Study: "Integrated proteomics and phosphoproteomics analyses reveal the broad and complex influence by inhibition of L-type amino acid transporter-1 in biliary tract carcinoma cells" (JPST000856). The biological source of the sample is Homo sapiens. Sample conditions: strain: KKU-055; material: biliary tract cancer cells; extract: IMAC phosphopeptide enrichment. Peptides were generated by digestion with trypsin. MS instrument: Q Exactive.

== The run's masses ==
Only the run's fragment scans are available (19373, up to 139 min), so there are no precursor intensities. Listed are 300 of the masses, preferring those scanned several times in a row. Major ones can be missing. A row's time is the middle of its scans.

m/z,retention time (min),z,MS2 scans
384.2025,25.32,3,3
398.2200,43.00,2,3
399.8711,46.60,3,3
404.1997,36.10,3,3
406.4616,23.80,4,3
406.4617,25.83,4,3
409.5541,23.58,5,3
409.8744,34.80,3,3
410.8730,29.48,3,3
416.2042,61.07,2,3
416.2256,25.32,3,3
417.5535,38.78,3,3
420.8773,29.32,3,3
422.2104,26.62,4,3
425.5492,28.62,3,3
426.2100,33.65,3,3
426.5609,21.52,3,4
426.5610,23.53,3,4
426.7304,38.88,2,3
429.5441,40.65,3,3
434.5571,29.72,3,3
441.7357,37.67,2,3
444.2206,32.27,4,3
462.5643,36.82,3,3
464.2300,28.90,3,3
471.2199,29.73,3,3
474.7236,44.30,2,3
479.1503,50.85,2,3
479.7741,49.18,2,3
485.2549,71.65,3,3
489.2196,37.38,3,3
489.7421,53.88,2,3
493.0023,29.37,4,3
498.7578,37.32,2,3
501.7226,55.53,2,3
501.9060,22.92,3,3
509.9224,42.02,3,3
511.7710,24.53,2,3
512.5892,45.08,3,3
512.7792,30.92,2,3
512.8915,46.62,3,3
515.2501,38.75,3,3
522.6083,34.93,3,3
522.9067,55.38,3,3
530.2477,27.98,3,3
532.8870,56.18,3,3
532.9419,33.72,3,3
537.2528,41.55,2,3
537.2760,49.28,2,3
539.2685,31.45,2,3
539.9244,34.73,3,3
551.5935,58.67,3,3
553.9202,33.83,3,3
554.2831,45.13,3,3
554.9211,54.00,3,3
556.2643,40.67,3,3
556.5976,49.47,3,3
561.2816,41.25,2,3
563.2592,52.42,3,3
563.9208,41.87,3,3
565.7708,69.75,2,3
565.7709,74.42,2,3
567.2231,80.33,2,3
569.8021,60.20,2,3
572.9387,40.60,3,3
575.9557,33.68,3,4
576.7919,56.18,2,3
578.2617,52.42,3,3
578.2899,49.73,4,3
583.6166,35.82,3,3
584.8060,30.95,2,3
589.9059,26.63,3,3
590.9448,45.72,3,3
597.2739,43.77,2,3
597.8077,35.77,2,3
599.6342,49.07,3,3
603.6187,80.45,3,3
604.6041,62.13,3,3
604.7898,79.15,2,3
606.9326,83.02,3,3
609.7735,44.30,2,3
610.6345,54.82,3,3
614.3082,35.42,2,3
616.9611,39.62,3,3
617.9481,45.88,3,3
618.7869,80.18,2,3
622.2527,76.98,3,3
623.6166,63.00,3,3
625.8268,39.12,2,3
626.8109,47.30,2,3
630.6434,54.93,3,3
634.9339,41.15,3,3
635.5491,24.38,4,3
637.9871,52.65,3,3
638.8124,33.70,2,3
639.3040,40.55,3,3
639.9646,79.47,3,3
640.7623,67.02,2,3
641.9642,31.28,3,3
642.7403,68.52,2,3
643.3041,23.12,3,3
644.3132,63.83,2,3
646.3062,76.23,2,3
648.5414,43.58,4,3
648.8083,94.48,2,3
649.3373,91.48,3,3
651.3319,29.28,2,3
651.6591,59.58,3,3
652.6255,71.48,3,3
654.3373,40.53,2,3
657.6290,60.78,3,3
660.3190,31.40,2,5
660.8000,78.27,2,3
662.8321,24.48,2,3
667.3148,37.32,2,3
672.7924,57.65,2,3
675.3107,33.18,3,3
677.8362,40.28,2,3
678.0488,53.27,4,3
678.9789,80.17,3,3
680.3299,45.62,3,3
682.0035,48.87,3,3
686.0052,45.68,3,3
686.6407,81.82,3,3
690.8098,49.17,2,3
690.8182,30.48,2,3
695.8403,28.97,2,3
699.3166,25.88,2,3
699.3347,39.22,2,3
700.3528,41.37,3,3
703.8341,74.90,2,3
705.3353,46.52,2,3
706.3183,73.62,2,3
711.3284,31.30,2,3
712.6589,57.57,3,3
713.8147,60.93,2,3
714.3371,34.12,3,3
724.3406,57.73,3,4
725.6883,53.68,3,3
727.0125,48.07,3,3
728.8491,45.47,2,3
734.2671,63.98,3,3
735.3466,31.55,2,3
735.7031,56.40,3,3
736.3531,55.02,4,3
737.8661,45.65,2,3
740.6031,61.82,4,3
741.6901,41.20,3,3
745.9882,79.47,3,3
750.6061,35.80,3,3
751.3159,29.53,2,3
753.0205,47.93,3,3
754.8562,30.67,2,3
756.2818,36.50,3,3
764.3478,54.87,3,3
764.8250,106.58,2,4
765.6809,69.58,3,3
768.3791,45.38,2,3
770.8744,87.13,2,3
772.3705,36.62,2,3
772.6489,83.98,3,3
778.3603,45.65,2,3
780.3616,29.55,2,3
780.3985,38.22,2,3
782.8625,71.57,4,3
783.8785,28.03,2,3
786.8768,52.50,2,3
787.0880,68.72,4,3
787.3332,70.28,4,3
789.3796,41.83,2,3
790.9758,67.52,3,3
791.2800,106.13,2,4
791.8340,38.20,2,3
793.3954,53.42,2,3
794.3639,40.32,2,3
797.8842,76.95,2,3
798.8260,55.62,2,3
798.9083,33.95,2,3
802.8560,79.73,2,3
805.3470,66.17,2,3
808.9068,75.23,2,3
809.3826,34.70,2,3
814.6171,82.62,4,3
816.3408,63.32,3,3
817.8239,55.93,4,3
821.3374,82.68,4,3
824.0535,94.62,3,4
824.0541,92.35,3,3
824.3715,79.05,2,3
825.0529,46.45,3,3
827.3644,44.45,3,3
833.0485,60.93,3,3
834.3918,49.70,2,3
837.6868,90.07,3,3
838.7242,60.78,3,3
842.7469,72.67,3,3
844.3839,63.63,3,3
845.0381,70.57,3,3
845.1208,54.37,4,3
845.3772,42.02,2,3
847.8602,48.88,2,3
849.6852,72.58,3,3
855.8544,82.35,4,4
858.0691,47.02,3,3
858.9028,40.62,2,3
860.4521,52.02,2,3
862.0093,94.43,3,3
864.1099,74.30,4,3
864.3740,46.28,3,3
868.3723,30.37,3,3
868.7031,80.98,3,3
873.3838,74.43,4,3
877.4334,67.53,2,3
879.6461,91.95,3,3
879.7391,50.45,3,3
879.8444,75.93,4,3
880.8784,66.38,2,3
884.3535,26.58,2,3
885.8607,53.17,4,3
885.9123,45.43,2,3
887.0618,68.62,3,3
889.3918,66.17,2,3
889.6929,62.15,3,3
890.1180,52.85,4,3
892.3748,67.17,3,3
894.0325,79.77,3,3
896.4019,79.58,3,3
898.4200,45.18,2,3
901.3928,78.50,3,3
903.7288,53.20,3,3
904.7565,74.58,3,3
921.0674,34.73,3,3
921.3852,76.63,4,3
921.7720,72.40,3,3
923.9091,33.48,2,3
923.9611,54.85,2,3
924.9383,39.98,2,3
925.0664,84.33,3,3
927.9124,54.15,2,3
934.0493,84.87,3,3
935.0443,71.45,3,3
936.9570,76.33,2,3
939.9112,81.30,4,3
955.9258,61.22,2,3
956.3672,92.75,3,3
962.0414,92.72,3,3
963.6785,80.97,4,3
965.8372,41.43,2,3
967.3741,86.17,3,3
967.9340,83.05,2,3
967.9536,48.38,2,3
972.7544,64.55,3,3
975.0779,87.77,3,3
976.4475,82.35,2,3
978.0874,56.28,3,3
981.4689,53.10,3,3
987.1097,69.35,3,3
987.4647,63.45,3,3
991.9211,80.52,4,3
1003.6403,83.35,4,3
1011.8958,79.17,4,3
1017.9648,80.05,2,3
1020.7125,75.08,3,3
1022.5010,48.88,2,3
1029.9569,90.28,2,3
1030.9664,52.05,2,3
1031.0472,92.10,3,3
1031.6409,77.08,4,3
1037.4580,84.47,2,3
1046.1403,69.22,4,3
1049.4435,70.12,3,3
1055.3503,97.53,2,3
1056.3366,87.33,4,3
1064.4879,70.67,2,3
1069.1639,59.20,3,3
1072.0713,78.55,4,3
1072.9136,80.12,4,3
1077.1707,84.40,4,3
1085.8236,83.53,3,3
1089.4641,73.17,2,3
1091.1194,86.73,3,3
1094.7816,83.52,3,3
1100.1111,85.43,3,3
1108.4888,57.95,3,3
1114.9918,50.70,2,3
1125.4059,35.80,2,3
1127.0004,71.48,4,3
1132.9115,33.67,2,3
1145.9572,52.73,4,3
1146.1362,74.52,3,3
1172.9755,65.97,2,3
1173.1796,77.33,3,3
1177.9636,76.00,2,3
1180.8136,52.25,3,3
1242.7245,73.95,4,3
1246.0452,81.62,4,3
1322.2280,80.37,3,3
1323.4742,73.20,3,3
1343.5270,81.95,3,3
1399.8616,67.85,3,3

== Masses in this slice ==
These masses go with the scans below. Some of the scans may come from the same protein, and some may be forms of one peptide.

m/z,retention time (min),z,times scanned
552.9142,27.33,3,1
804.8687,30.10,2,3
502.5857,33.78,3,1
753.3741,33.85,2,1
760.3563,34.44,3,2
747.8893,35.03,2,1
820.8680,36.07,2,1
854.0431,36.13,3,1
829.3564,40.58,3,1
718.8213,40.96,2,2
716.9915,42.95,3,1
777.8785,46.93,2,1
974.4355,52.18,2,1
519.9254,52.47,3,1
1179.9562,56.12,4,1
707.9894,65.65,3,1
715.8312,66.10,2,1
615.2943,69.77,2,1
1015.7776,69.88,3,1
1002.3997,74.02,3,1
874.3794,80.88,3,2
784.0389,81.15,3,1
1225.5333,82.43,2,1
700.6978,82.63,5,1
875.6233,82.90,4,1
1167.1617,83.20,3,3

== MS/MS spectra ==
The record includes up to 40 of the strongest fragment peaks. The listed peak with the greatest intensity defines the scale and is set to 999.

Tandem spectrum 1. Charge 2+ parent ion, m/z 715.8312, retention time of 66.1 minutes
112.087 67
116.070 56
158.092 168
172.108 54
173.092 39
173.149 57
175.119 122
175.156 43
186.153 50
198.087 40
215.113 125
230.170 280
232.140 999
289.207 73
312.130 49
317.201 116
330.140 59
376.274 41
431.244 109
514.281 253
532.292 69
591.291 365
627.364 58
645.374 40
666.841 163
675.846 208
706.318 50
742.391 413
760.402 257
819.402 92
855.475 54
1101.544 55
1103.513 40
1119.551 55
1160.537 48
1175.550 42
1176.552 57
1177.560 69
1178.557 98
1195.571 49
Possible identities:
#1 (+229.16)-SNT(+79.97)LDIMDGR (confidence 0.99)
Peak identities: 112.087: imm. R-NH3, 158.092: y1-NH3, 175.119: y1, 215.113: y2-NH3, 230.170: tag ion, 232.140: y2, 289.207: a1, 317.201: b1, 330.140: y3-NH3, 431.244: b2, 514.281: b3-H3PO4, 591.291: y5, 627.364: b4-H3PO4, 666.841: parent-H3PO4++, 706.318: y6, 742.391: b5-H3PO4, 819.402: y7, 855.475: b6-H3PO4, 1101.544: b8-H3PO4

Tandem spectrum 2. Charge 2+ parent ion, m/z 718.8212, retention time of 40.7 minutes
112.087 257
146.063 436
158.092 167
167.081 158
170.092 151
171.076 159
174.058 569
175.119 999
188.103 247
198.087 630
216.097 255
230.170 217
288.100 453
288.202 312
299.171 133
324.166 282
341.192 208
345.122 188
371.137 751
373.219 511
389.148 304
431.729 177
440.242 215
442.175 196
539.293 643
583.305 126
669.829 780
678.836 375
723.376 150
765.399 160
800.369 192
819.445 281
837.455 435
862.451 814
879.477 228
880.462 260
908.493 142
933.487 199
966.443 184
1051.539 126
Possible identities:
#1 (+42.01)-MNTAPSRPS(+79.97)PTR (confidence 0.99)
Peak identities: 112.087: imm. R-NH3, 146.063: a1, 158.092: y1-NH3, 174.058: b1, 175.119: y1, 188.103: int. NT-CO, 198.087: int. NT-H2O, 216.097: int. NT, 288.100: b2, 341.192: int. PSR, 371.137: b3-H2O, 373.219: y3, 389.148: b3, 440.242: y8-H3PO4++, 442.175: b4-H2O, 539.293: y5-H3PO4, 583.305: y11-H3PO4++, 669.829: parent-H3PO4++, 800.369: b7, 879.477: y8-H3PO4, 966.443: b9-H3PO4

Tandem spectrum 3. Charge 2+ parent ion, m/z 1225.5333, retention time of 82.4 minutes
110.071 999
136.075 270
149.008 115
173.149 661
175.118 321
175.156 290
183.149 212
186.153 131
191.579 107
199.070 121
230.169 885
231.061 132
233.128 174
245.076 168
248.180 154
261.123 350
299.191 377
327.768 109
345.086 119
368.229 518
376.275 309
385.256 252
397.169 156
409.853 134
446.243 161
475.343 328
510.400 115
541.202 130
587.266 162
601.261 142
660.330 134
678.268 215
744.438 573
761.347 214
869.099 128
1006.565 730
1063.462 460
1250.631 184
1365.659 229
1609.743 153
Possible identities:
#1 (+229.16)-S(+79.97)EAEDEDDEDYVPYVPLR (confidence 0.90)
Peak identities: 136.075: imm. Y, 175.118: y1, 230.169: tag ion, 368.229: y3-NH3, 385.256: y3, 397.169: b1, 744.438: y6, 1006.565: y8, 1250.631: y10, 1365.659: y11, 1609.743: y13

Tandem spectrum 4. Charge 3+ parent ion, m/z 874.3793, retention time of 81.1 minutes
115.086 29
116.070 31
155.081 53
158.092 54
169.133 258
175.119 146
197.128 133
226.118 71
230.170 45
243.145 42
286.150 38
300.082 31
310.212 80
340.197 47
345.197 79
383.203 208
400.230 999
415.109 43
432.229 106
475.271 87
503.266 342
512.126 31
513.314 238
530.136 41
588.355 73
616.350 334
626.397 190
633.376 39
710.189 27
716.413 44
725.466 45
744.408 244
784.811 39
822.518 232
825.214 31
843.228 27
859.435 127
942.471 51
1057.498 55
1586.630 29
Possible identities: not identified

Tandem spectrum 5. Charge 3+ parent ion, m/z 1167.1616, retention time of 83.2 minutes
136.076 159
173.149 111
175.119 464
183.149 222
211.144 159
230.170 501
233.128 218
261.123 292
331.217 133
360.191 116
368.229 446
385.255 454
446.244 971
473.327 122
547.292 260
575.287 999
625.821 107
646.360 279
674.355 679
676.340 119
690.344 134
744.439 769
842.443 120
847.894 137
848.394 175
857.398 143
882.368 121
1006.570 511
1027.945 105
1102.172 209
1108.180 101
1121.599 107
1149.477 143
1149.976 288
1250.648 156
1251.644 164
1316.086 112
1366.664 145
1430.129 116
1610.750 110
Against scan 3, this peptide measures about 1049.41 Da heavier. The peaks in common include that scan's y1, y3, y6, y8 and y10.
Possible identities:
#1 (+229.16)-TDEVPAGGS(+79.97)RS(+79.97)EAEDEDDEDYVPYVPLR (confidence 0.90)
Peak identities: 136.076: imm. Y, 175.119: y1, 183.149: int. PL-CO, 211.144: int. PL, 230.170: tag ion, 233.128: int. PY-CO, 261.123: int. PY, 331.217: b1, 360.191: int. YVP, 368.229: y3-NH3, 385.255: y3, 446.244: b2, 547.292: a3, 575.287: b3, 625.821: y10++, 646.360: a4, 674.355: b4, 744.439: y6, 842.443: b6, 1006.570: y8, 1121.599: y9, 1250.648: y10, 1251.644: y10 isotope

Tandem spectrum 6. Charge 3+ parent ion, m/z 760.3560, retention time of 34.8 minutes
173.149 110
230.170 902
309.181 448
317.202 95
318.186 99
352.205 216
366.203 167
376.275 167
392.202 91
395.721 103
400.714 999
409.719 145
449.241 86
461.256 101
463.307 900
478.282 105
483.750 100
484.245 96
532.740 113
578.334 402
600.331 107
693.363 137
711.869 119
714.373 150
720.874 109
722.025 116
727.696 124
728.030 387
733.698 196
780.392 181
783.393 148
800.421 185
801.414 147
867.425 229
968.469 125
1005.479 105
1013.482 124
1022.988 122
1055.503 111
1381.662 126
Possible identities:
#1 (+229.16)-SSGRNSPSAAST(+79.97)SSN(+0.98)DSK(+229.16) (confidence 0.90)
Peak identities: 230.170: tag ion, 309.181: b4++, 317.202: b1, 366.203: b5++, 376.275: y1, 400.714: b6-H2O++, 409.719: b6++, 449.241: b7-H2O++, 461.256: b3, 463.307: y2, 578.334: y3, 600.331: b4-NH3, 693.363: y4, 714.373: b5-NH3, 727.696: parent-H3PO4+++, 780.392: y5, 800.421: b6-H2O, 867.425: y6

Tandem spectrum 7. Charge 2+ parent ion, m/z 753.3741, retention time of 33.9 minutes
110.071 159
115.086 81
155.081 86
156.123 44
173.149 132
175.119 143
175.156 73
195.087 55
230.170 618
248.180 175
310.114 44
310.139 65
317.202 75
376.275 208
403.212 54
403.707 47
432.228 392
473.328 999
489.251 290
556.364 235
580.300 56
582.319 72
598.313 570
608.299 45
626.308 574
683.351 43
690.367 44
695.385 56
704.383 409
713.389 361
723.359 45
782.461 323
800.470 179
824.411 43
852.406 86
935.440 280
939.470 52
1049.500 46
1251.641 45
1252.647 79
Possible identities:
#1 (+229.16)-SDGHPET(+79.97)PK(+229.16) (confidence 0.99)
Peak identities: 110.071: imm. H, 195.087: int. GH, 230.170: tag ion, 310.114: int. DGH, 317.202: b1, 376.275: y1, 432.228: b2, 473.328: y2, 489.251: b3, 556.364: y3-H3PO4, 598.313: a4, 608.299: b4-H2O, 626.308: b4, 704.383: parent-H3PO4++, 723.359: b5, 782.461: y5-H3PO4, 824.411: a6, 852.406: b6, 935.440: b7-H3PO4

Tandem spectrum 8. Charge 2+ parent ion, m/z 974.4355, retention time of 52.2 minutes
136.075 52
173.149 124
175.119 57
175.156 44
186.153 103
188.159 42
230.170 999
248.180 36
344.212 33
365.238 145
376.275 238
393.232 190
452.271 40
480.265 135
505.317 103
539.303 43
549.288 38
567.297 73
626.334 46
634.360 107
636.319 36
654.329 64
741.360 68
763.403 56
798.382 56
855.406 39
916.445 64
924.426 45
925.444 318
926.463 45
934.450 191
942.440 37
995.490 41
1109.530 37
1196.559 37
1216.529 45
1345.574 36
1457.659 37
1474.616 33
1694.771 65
Possible identities:
#1 (+229.16)-YSSSSGGS(+79.97)YEEEK(+229.16) (confidence 0.99)
Peak identities: 136.075: imm. Y, 230.170: tag ion, 365.238: a1, 376.275: y1, 393.232: b1, 452.271: a2, 480.265: b2, 505.317: y2, 539.303: a3, 549.288: b3-H2O, 567.297: b3, 626.334: a4, 634.360: y3, 636.319: b4-H2O, 654.329: b4, 741.360: b5, 763.403: y4, 798.382: b6, 855.406: b7, 924.426: b8-H3PO4, 925.444: parent-H3PO4++, 926.463: y5, 995.490: y6-H3PO4, 1109.530: y8-H3PO4, 1196.559: y9-H3PO4, 1216.529: b10-H3PO4, 1345.574: b11-H3PO4, 1457.659: y12-H3PO4, 1474.616: b12-H3PO4

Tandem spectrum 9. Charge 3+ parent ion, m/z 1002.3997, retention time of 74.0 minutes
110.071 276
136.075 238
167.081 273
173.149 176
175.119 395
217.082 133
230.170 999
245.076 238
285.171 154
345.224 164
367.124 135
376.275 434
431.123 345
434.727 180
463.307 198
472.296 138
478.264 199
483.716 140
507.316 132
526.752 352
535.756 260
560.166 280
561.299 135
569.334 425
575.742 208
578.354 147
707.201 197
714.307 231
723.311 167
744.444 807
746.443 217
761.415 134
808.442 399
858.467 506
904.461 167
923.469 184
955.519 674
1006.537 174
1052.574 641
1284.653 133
Possible identities:
#1 (+229.16)-NRS(+79.97)PSDSDMEDY(+79.97)S(+79.97)PPPSLSEVAR (confidence 0.50)
#2 (+229.16)-NRS(+79.97)PSDS(+79.97)DMEDYS(+79.97)PPPSLSEVAR (confidence 0.45)
The site of the modification is ambiguous.
Peak identities (top candidate): 136.075: imm. Y, 175.119: y1, 217.082: int. SE, 230.170: tag ion, 245.076: int. ED, 285.171: b3-H3PO4++, 345.224: y3, 434.727: b6-H3PO4++, 478.264: y9++, 483.716: b6++, 535.756: b8-H3PO4++, 561.299: y5, 569.334: b3-H3PO4, 575.742: b8-H2O++, 723.311: b11-H3PO4++, 761.415: y7, 858.467: y8, 955.519: y9, 1052.574: y10

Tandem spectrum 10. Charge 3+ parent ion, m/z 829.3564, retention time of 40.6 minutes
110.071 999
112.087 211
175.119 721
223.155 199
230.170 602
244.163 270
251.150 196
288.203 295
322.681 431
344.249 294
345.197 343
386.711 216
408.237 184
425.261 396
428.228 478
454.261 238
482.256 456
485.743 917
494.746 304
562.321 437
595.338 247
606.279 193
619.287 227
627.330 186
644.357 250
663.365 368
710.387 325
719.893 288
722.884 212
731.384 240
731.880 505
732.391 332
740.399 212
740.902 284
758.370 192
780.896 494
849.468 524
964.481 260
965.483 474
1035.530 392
Possible identities:
#1 (+229.16)-REEQT(+79.97)DT(+79.97)SDGESVTHHIR (confidence 0.55)
#2 (+229.16)-REEQT(+79.97)DTS(+79.97)DGESVTHHIR (confidence 0.40)
The site of the modification is ambiguous.
Peak identities (top candidate): 110.071: imm. H, 112.087: imm. R-NH3, 175.119: y1, 223.155: int. HI-CO, 230.170: tag ion, 251.150: int. HI, 288.203: y2, 322.681: b3++, 386.711: b4++, 408.237: y3-NH3, 425.261: y3, 428.228: b5-H3PO4++, 485.743: b6-H3PO4++, 562.321: y4, 627.330: b3-NH3, 644.357: b3, 663.365: y5, 849.468: y7, 1035.530: y9

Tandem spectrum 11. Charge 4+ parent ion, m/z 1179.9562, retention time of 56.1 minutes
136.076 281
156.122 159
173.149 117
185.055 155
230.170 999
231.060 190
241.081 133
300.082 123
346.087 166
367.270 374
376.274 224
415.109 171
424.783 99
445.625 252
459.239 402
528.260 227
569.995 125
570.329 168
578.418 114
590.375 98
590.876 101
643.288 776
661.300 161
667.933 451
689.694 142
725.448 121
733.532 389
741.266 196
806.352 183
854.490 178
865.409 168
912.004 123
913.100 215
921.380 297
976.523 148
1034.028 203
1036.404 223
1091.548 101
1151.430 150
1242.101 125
Possible identities:
#1 (+229.16)-GGDS(+79.97)DYDDDDDDDS(+79.97)DDQGDEDDEDEEDK(+229.16)EDK(+229.16)K(+229.16) (confidence 0.99)
Peak identities: 136.076: imm. Y, 230.170: tag ion, 231.060: int. DD, 346.087: int. DDD, 367.270: y2++, 376.274: y1, 424.783: y3++, 445.625: y5+++, 459.239: b3, 528.260: b4-H3PO4, 569.995: y8+++, 570.329: y8+++ isotope, 643.288: b5-H3PO4, 667.933: y5++, 689.694: y11+++, 725.448: y6++, 733.532: y2, 741.266: b5, 806.352: b6-H3PO4, 854.490: y8++, 912.004: y9++, 921.380: b7-H3PO4, 976.523: y10++, 1034.028: y11++, 1036.404: b8-H3PO4, 1091.548: y12++, 1151.430: b9-H3PO4, 1242.101: y15++

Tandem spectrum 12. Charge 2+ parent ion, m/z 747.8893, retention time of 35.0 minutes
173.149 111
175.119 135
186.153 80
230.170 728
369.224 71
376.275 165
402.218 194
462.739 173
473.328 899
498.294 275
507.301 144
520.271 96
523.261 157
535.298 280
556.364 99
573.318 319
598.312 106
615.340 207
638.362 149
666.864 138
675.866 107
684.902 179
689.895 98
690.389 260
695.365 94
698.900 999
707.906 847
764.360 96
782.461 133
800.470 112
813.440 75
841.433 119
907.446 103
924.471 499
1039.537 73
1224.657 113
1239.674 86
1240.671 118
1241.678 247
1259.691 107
Possible identities:
#1 (+229.16)-GDGRPET(+79.97)PK(+229.16) (confidence 0.99)
Peak identities: 230.170: tag ion, 376.275: y1, 402.218: b2, 462.739: b7-H3PO4++, 473.328: y2, 498.294: y7-H3PO4++, 556.364: y3-H3PO4, 598.312: b4-NH3, 615.340: b4, 695.365: b5-NH3, 698.900: parent-H3PO4++, 782.461: y5-H3PO4, 813.440: a6, 841.433: b6, 924.471: b7-H3PO4

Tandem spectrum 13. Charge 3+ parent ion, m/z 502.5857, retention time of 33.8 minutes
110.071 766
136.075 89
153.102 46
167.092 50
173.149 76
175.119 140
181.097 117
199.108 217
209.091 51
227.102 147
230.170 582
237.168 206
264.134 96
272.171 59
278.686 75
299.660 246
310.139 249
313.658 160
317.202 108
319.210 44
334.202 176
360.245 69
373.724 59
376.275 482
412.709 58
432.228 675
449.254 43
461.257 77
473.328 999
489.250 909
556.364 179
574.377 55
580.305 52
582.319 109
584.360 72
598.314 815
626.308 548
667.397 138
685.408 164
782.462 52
Same neutral mass as scan 7, in a different charge state and at about the same time. Recurring here: scan 7's b1, b2, b3, b4, y1 and y2.
Possible identities:
#1 (+229.16)-SDGHPET(+79.97)PK(+229.16) (confidence 0.99)
Peak identities: 110.071: imm. H, 199.108: int. PE-CO, 209.091: int. PE-H2O, 227.102: int. PE, 230.170: tag ion, 237.168: y2++, 278.686: y3-H3PO4++, 313.658: b4++, 317.202: b1, 376.275: y1, 432.228: b2, 461.257: a3, 473.328: y2, 489.250: b3, 556.364: y3-H3PO4, 598.314: a4, 626.308: b4, 685.408: y4-H3PO4, 782.462: y5-H3PO4

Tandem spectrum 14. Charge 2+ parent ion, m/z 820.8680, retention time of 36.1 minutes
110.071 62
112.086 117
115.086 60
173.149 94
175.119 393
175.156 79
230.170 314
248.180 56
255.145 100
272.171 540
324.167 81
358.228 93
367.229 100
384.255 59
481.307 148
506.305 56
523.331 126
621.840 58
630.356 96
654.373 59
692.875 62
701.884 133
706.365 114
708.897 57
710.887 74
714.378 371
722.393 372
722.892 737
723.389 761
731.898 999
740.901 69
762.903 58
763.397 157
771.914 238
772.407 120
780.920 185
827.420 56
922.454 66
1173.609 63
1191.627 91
Possible identities:
#1 (+229.16)-HRMS(+79.97)PGVAGS(+79.97)PR (confidence 0.99)
Peak identities: 110.071: imm. H, 112.086: imm. R-NH3, 175.119: y1, 230.170: tag ion, 255.145: y2-NH3, 272.171: y2, 367.229: b1, 506.305: b2-NH3, 523.331: b2, 654.373: b3, 722.393: y8-H3PO4, 723.389: b4-H3PO4

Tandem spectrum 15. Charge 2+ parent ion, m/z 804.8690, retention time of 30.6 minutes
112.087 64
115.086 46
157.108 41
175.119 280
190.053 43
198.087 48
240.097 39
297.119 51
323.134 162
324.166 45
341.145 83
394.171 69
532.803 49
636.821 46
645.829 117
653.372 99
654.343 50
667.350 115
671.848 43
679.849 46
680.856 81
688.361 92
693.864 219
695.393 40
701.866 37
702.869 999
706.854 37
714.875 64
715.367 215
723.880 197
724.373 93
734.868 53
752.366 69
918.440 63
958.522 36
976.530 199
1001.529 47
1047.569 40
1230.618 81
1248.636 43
Possible identities:
#1 (+42.01)-M(+15.99)NTAPSRPS(+79.97)PTRR (confidence 0.60)
#2 (+42.01)-M(+15.99)NTAPSRPSPT(+79.97)RR (confidence 0.20)
#3 (+42.01)-M(+15.99)NTAPS(+79.97)RPSPTRR (confidence 0.05)
The site of the modification is ambiguous.
Peak identities (top candidate): 112.087: imm. R-NH3, 157.108: y1-H2O, 175.119: y1, 190.053: b1, 240.097: b2-CH4SO, 341.145: b3-CH4SO, 695.393: y6-H3PO4, 752.366: b7-CH4SO

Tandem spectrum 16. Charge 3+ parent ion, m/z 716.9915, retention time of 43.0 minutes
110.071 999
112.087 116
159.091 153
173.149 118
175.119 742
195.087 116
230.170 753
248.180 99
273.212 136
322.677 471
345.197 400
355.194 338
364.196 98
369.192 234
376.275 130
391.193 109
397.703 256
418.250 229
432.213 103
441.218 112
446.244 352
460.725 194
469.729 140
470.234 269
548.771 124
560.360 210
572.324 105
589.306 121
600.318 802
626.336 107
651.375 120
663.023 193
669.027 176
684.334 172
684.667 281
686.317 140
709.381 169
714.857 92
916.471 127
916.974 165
Possible identities:
#1 (+229.16)-DTPGHGSGWAET(+79.97)PRTDR (confidence 0.95)
Peak identities: 110.071: imm. H, 112.087: imm. R-NH3, 159.091: imm. W, 175.119: y1, 195.087: int. GH, 230.170: tag ion, 322.677: y5++, 345.197: b1, 364.196: y6-H3PO4++, 369.192: b5++, 391.193: y3, 397.703: b6++, 418.250: a2, 432.213: b7-H2O++, 441.218: b7++, 446.244: b2, 460.725: b8-H2O++, 469.729: b8++, 470.234: int. PRTD, 572.324: a4, 600.318: b4, 626.336: y5-H2O, 684.334: parent-H3PO4+++, 684.667: parent-H3PO4+++ isotope

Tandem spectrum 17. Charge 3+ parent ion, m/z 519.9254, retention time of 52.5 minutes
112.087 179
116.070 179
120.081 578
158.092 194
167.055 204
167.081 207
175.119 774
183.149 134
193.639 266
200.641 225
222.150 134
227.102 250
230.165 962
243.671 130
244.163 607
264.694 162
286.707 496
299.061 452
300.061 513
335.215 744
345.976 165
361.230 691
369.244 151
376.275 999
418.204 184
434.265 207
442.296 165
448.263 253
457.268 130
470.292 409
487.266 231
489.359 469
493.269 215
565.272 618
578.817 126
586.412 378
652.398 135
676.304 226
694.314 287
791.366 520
Possible identities:
#1 (+229.16)-RTLS(+79.97)PEFNER (confidence 0.99)
Peak identities: 112.087: imm. R-NH3, 120.081: imm. F, 158.092: y1-NH3, 175.119: y1, 193.639: b1++, 227.102: int. PE, 244.163: b2++, 335.215: b4-H3PO4++, 418.204: y3, 448.263: b6-H3PO4++, 470.292: b2-NH3, 487.266: parent-H3PO4+++, 565.272: y4, 578.817: b8-H3PO4++, 676.304: y5-H2O, 694.314: y5, 791.366: y6

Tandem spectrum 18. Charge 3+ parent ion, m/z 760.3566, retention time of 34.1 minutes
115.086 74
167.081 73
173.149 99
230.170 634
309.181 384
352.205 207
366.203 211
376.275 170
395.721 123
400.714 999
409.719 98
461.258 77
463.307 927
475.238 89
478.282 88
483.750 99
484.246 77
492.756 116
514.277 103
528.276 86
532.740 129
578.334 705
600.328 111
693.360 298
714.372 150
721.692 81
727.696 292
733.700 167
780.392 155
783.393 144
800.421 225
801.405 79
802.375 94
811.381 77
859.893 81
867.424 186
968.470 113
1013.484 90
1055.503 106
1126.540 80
The same precursor as scan 6. A modification may sit on another residue here, which would move the fragments between the two sites. The peaks in common include that scan's b5++, b6++, y1, y2, y3, y4, y5 and y6.
Possible identities:
#1 (+229.16)-SSGRNSPSAAS(+79.97)TSSN(+0.98)DSK(+229.16) (confidence 0.90)
Peak identities: 230.170: tag ion, 309.181: b4++, 366.203: b5++, 376.275: y1, 400.714: b6-H2O++, 409.719: b6++, 461.258: b3, 463.307: y2, 492.756: b8-H2O++, 528.276: b9-H2O++, 578.334: y3, 600.328: b4-NH3, 693.360: y4, 714.372: b5-NH3, 727.696: parent-H3PO4+++, 780.392: y5, 800.421: b6-H2O, 801.405: b6-NH3, 802.375: b15-H3PO4++, 859.893: b16-H3PO4++, 867.424: y6, 968.470: y7

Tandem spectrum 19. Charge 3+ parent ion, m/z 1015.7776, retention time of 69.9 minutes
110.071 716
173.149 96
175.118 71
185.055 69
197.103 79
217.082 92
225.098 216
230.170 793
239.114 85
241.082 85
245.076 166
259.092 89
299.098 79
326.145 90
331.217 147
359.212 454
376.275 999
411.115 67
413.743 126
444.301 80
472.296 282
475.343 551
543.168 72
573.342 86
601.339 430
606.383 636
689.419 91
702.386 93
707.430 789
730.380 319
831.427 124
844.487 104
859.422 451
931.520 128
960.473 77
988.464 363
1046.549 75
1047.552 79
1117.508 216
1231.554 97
Possible identities:
#1 (+229.16)-ELEEEEENS(+79.97)DEDELDSHTMVK(+229.16) (confidence 0.99)
Peak identities: 110.071: imm. H, 197.103: int. SH-CO, 217.082: int. DE-CO, 225.098: int. SH, 230.170: tag ion, 239.114: int. HT, 241.082: int. EE-H2O, 245.076: int. DE, 259.092: int. EE, 326.145: int. SHT, 331.217: a1, 359.212: b1, 376.275: y1, 413.743: y5-H2O++, 444.301: a2, 472.296: b2, 475.343: y2, 573.342: a3, 601.339: b3, 606.383: y3, 689.419: y4-H2O, 702.386: a4, 707.430: y4, 730.380: b4, 831.427: a5, 844.487: y5, 859.422: b5, 931.520: y6, 960.473: a6, 988.464: b6, 1046.549: y7, 1047.552: y7 isotope, 1117.508: b7, 1231.554: b8

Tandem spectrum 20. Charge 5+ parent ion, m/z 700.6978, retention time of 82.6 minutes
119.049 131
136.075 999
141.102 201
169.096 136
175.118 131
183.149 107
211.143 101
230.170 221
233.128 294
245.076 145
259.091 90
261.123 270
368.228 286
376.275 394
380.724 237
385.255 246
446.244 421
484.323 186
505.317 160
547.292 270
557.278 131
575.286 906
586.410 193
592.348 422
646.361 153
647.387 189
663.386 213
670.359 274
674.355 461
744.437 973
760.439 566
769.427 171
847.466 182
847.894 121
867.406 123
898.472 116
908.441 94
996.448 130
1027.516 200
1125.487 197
Possible identities:
#1 (+229.16)-TDEVPAGGS(+79.97)RSEAEDEDDEDY(+79.97)VPYVPLR (confidence 0.35)
#2 (+229.16)-TDEVPAGGSRS(+79.97)EAEDEDDEDY(+79.97)VPYVPLR (confidence 0.35)
#3 (+229.16)-TDEVPAGGS(+79.97)RS(+79.97)EAEDEDDEDYVPYVPLR (confidence 0.20)
The site of the modification is ambiguous.
Peak identities (top candidate): 136.075: imm. Y, 141.102: int. PA-CO, 169.096: int. PA, 175.118: y1, 183.149: int. PL-CO, 211.143: int. PL, 230.170: tag ion, 233.128: int. PY-CO, 245.076: int. DE, 261.123: int. PY, 368.228: y3-NH3, 385.255: y3, 446.244: b2, 484.323: y4, 547.292: a3, 557.278: b3-H2O, 575.286: b3, 646.361: a4, 647.387: y5, 674.355: b4, 744.437: y6

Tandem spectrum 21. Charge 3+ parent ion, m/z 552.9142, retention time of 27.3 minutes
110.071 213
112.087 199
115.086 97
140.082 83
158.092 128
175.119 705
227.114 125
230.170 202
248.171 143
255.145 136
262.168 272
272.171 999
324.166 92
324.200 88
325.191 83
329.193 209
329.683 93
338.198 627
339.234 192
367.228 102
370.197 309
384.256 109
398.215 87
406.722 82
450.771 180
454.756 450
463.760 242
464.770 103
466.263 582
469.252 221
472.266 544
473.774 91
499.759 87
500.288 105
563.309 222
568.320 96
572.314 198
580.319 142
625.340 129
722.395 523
Relative to scan 14, this peptide measures about 16.00 Da heavier. Shared peaks include scan 14's b1, y1 and y2.
Possible identities:
#1 (+229.16)-HRM(+15.99)S(+79.97)PGVAGS(+79.97)PR (confidence 0.99)
Peak identities: 110.071: imm. H, 112.087: imm. R-NH3, 158.092: y1-NH3, 175.119: y1, 230.170: tag ion, 255.145: y2-NH3, 262.168: b2++, 272.171: y2, 339.234: a1, 367.228: b1, 370.197: b4-H3PO4++, 398.215: y4-H3PO4, 469.252: y5-H3PO4, 568.320: y6-H3PO4, 625.340: y7-H3PO4, 722.395: y8-H3PO4

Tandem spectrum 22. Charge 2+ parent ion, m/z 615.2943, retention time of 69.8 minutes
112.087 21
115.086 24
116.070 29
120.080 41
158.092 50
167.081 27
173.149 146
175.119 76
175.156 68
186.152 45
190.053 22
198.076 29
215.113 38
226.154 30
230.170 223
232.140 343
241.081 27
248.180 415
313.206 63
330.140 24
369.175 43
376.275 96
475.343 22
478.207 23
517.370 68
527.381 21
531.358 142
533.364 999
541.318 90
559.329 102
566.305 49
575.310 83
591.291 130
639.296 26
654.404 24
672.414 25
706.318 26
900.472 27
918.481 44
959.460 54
Relative to scan 1, the neutral mass is about 201.07 Da lighter. Shared peaks include that scan's y1, y2, y5 and y6.
Possible identities:
#1 (+229.16)-T(+79.97)LDIMDGR (confidence 0.99)
Peak identities: 112.087: imm. R-NH3, 158.092: y1-NH3, 175.119: y1, 215.113: y2-NH3, 230.170: tag ion, 232.140: y2, 330.140: y3-NH3, 478.207: y4, 541.318: b3-H3PO4, 566.305: parent-H3PO4++, 591.291: y5, 639.296: b3, 654.404: b4-H3PO4, 706.318: y6, 900.472: b6-H3PO4

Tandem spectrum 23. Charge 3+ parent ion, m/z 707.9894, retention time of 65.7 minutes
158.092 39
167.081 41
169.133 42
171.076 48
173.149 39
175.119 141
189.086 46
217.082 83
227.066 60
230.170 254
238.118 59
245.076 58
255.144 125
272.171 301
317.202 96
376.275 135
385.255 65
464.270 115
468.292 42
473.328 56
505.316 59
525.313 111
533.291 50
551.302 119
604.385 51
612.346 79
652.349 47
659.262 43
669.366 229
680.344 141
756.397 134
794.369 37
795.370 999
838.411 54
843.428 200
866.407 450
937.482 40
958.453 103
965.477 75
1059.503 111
Possible identities:
#1 (+229.16)-SFSEDAVTDSSGSGT(+79.97)LPR (confidence 0.95)
Peak identities: 158.092: y1-NH3, 175.119: y1, 189.086: int. SE-CO, 217.082: int. SE, 227.066: int. ED-H2O, 230.170: tag ion, 245.076: int. ED, 255.144: y2-NH3, 272.171: y2, 317.202: b1, 385.255: y3, 464.270: b2, 468.292: y4-H3PO4, 525.313: y5-H3PO4, 533.291: b3-H2O, 551.302: b3, 612.346: y6-H3PO4, 652.349: a4, 669.366: y7-H3PO4, 680.344: b4, 756.397: y8-H3PO4, 795.370: b5, 838.411: a6, 843.428: y9-H3PO4, 866.407: b6, 937.482: a7, 958.453: y10-H3PO4, 965.477: b7, 1059.503: y11-H3PO4

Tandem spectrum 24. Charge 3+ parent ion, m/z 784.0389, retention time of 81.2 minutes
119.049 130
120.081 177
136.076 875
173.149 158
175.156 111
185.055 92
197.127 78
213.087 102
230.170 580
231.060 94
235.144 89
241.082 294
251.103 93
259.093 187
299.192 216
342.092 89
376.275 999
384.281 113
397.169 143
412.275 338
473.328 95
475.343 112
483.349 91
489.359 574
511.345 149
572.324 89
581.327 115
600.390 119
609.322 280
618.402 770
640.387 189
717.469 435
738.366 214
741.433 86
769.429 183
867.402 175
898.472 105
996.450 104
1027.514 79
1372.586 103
Possible identities:
#1 (+229.16)-S(+79.97)IVEEEEDDDYVELK(+229.16) (confidence 0.99)
Peak identities: 136.076: imm. Y, 230.170: tag ion, 231.060: int. DD, 241.082: int. EE-H2O, 259.093: int. EE, 376.275: y1, 397.169: b1, 412.275: b2-H3PO4, 489.359: y2, 511.345: b3-H3PO4, 581.327: a3, 600.390: y3-H2O, 609.322: b3, 618.402: y3, 640.387: b4-H3PO4, 717.469: y4, 738.366: b4, 769.429: b5-H3PO4, 867.402: b5, 898.472: b6-H3PO4, 996.450: b6, 1027.514: b7-H3PO4, 1372.586: b10-H3PO4

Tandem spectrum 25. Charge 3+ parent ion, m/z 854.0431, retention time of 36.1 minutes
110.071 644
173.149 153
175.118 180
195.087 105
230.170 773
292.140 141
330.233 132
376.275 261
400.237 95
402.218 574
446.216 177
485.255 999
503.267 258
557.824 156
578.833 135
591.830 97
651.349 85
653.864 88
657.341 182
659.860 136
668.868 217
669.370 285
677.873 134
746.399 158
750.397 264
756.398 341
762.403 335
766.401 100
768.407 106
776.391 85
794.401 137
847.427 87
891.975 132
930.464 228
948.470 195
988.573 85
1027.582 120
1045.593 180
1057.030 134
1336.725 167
Possible identities:
#1 (+229.16)-GDT(+79.97)PGHAT(+79.97)PGHGGATSS(+79.97)ARK(+229.16) (confidence 0.40)
#2 (+229.16)-GDT(+79.97)PGHAT(+79.97)PGHGGATS(+79.97)SARK(+229.16) (confidence 0.30)
#3 (+229.16)-GDT(+79.97)PGHAT(+79.97)PGHGGAT(+79.97)SSARK(+229.16) (confidence 0.15)
The site of the modification is ambiguous.
Peak identities (top candidate): 110.071: imm. H, 230.170: tag ion, 292.140: int. PGH, 376.275: y1, 402.218: b2, 485.255: b3-H3PO4, 591.830: y10-H3PO4++, 668.868: y12-H3PO4++, 669.370: y12-H3PO4++ isotope, 776.391: b6-H3PO4, 847.427: b7-H3PO4, 988.573: y8-H3PO4, 1045.593: y9-H3PO4, 1336.725: y12-H3PO4

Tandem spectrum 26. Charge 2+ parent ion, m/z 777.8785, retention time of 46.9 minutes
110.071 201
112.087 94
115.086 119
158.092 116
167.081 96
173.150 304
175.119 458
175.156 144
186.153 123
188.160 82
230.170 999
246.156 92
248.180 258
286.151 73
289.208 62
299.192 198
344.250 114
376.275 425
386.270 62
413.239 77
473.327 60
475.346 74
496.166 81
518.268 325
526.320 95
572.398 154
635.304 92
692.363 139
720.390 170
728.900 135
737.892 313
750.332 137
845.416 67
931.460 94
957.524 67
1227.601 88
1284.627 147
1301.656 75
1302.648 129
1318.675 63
Possible identities:
#1 (+229.16)-S(+79.97)VQANLDQSQR (confidence 0.90)
Peak identities: 112.087: imm. R-NH3, 158.092: y1-NH3, 175.119: y1, 230.170: tag ion, 286.151: y2-NH3, 518.268: y4, 526.320: b3-H3PO4, 728.900: parent-H3PO4++, 931.460: y8

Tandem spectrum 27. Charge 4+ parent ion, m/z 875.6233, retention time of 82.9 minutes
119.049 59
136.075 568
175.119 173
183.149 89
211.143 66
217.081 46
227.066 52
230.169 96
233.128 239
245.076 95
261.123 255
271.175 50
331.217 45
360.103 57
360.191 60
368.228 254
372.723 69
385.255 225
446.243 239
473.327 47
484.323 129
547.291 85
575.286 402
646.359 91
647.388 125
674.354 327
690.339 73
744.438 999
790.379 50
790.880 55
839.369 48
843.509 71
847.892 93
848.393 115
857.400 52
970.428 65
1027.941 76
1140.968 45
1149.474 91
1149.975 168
The same neutral mass as scan 5, at another charge and at about the same time. Shared peaks include that scan's b1, b2, b3, b4, y1, y3 and y6.
Possible identities:
#1 (+229.16)-TDEVPAGGS(+79.97)RS(+79.97)EAEDEDDEDYVPYVPLR (confidence 0.75)
#2 (+229.16)-TDEVPAGGS(+79.97)RSEAEDEDDEDY(+79.97)VPYVPLR (confidence 0.05)
#3 (+229.16)-TDEVPAGGSRS(+79.97)EAEDEDDEDY(+79.97)VPYVPLR (confidence 0.05)
The site of the modification is ambiguous.
Peak identities (top candidate): 136.075: imm. Y, 175.119: y1, 183.149: int. PL-CO, 211.143: int. PL, 217.081: int. DE-CO, 227.066: int. DE-H2O, 230.169: tag ion, 233.128: int. PY-CO, 245.076: int. DE, 261.123: int. PY, 271.175: y2-NH3, 331.217: b1, 360.103: int. DED, 360.191: int. YVP, 368.228: y3-NH3, 372.723: y6++, 385.255: y3, 446.243: b2, 484.323: y4, 547.291: a3, 575.286: b3, 646.359: a4, 647.388: y5, 674.354: b4, 744.438: y6, 839.369: b14-H3PO4++, 843.509: y7

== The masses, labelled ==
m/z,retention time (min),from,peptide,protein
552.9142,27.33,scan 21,(+229.16)-HRM(+15.99)S(+79.97)PGVAGS(+79.97)PR,NCOA2
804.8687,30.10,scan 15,(+42.01)-M(+15.99)NTAPSRPS(+79.97)PTRR (site uncertain),NCOA5
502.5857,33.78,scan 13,(+229.16)-SDGHPET(+79.97)PK(+229.16),NIPBL
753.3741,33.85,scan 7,(+229.16)-SDGHPET(+79.97)PK(+229.16),NIPBL
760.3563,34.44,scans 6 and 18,(+229.16)-SSGRNSPSAAS(+79.97)TSSN(+0.98)DSK(+229.16),RERE
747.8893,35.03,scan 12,(+229.16)-GDGRPET(+79.97)PK(+229.16),NIPBL
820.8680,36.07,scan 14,(+229.16)-HRMS(+79.97)PGVAGS(+79.97)PR,NCOA2
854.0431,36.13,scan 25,(+229.16)-GDT(+79.97)PGHAT(+79.97)PGHGGATSS(+79.97)ARK(+229.16) (site uncertain),SF3B1
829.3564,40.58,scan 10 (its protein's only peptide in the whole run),(+229.16)-REEQT(+79.97)DT(+79.97)SDGESVTHHIR (site uncertain),GNL1 (rests on one peptide)
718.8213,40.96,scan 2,(+42.01)-MNTAPSRPS(+79.97)PTR,NCOA5
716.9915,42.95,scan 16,(+229.16)-DTPGHGSGWAET(+79.97)PRTDR,SF3B1
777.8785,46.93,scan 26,(+229.16)-S(+79.97)VQANLDQSQR,INF2
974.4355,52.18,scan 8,(+229.16)-YSSSSGGS(+79.97)YEEEK(+229.16),FRYL
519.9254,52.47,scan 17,(+229.16)-RTLS(+79.97)PEFNER,ESYT1
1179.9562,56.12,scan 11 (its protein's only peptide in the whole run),(+229.16)-GGDS(+79.97)DYDDDDDDDS(+79.97)DDQGDEDDEDEEDK(+229.16)EDK(+229.16)K(+229.16),BAZ2B (rests on one peptide)
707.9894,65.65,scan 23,(+229.16)-SFSEDAVTDSSGSGT(+79.97)LPR,INF2
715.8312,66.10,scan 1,(+229.16)-SNT(+79.97)LDIMDGR,FRYL
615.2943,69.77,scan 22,(+229.16)-T(+79.97)LDIMDGR,FRYL
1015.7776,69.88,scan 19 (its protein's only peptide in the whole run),(+229.16)-ELEEEEENS(+79.97)DEDELDSHTMVK(+229.16),STK3 (rests on one peptide)
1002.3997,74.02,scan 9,(+229.16)-NRS(+79.97)PSDSDMEDY(+79.97)S(+79.97)PPPSLSEVAR (site uncertain),NIPBL
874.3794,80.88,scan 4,no label,-
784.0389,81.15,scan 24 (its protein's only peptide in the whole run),(+229.16)-S(+79.97)IVEEEEDDDYVELK(+229.16),LRBA (rests on one peptide)
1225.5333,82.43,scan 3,(+229.16)-S(+79.97)EAEDEDDEDYVPYVPLR,DDX41
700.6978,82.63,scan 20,(+229.16)-TDEVPAGGS(+79.97)RSEAEDEDDEDY(+79.97)VPYVPLR (site uncertain),DDX41
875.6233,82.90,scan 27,(+229.16)-TDEVPAGGS(+79.97)RS(+79.97)EAEDEDDEDYVPYVPLR (site uncertain),DDX41
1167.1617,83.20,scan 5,(+229.16)-TDEVPAGGS(+79.97)RS(+79.97)EAEDEDDEDYVPYVPLR,DDX41

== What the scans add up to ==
- Scans 1, 8 and 22: 3 peptides of Protein furry homolog-like (FRYL, O94915). These scans cover residues 1532-1544 and 1957-1966 of its 3013 residues.
- Scans 2 and 15: 2 peptides of Nuclear receptor coactivator 5 (NCOA5, Q9HCD5). These scans cover residues 1-13 of its 579 residues.
- Scans 3, 5, 20 and 27: 2 peptides of Probable ATP-dependent RNA helicase DDX41 (DDX41, Q9UJV9). These scans cover residues 13-40 of its 622 residues.
- Scans 7, 9, 12 and 13: 3 peptides of Nipped-B-like protein (NIPBL, Q6KC79). These scans cover residues 718-726, 729-737 and 1148-1170 of its 2804 residues.
- Scans 16 and 25: 2 peptides of Splicing factor 3B subunit 1 (SF3B1, O75533). These scans cover residues 271-290 and 302-318 of its 1304 residues.
- Scans 23 and 26: 2 peptides of Inverted formin-2 (INF2, Q27J81). These scans cover residues 359-369 and 1192-1209 of its 1249 residues.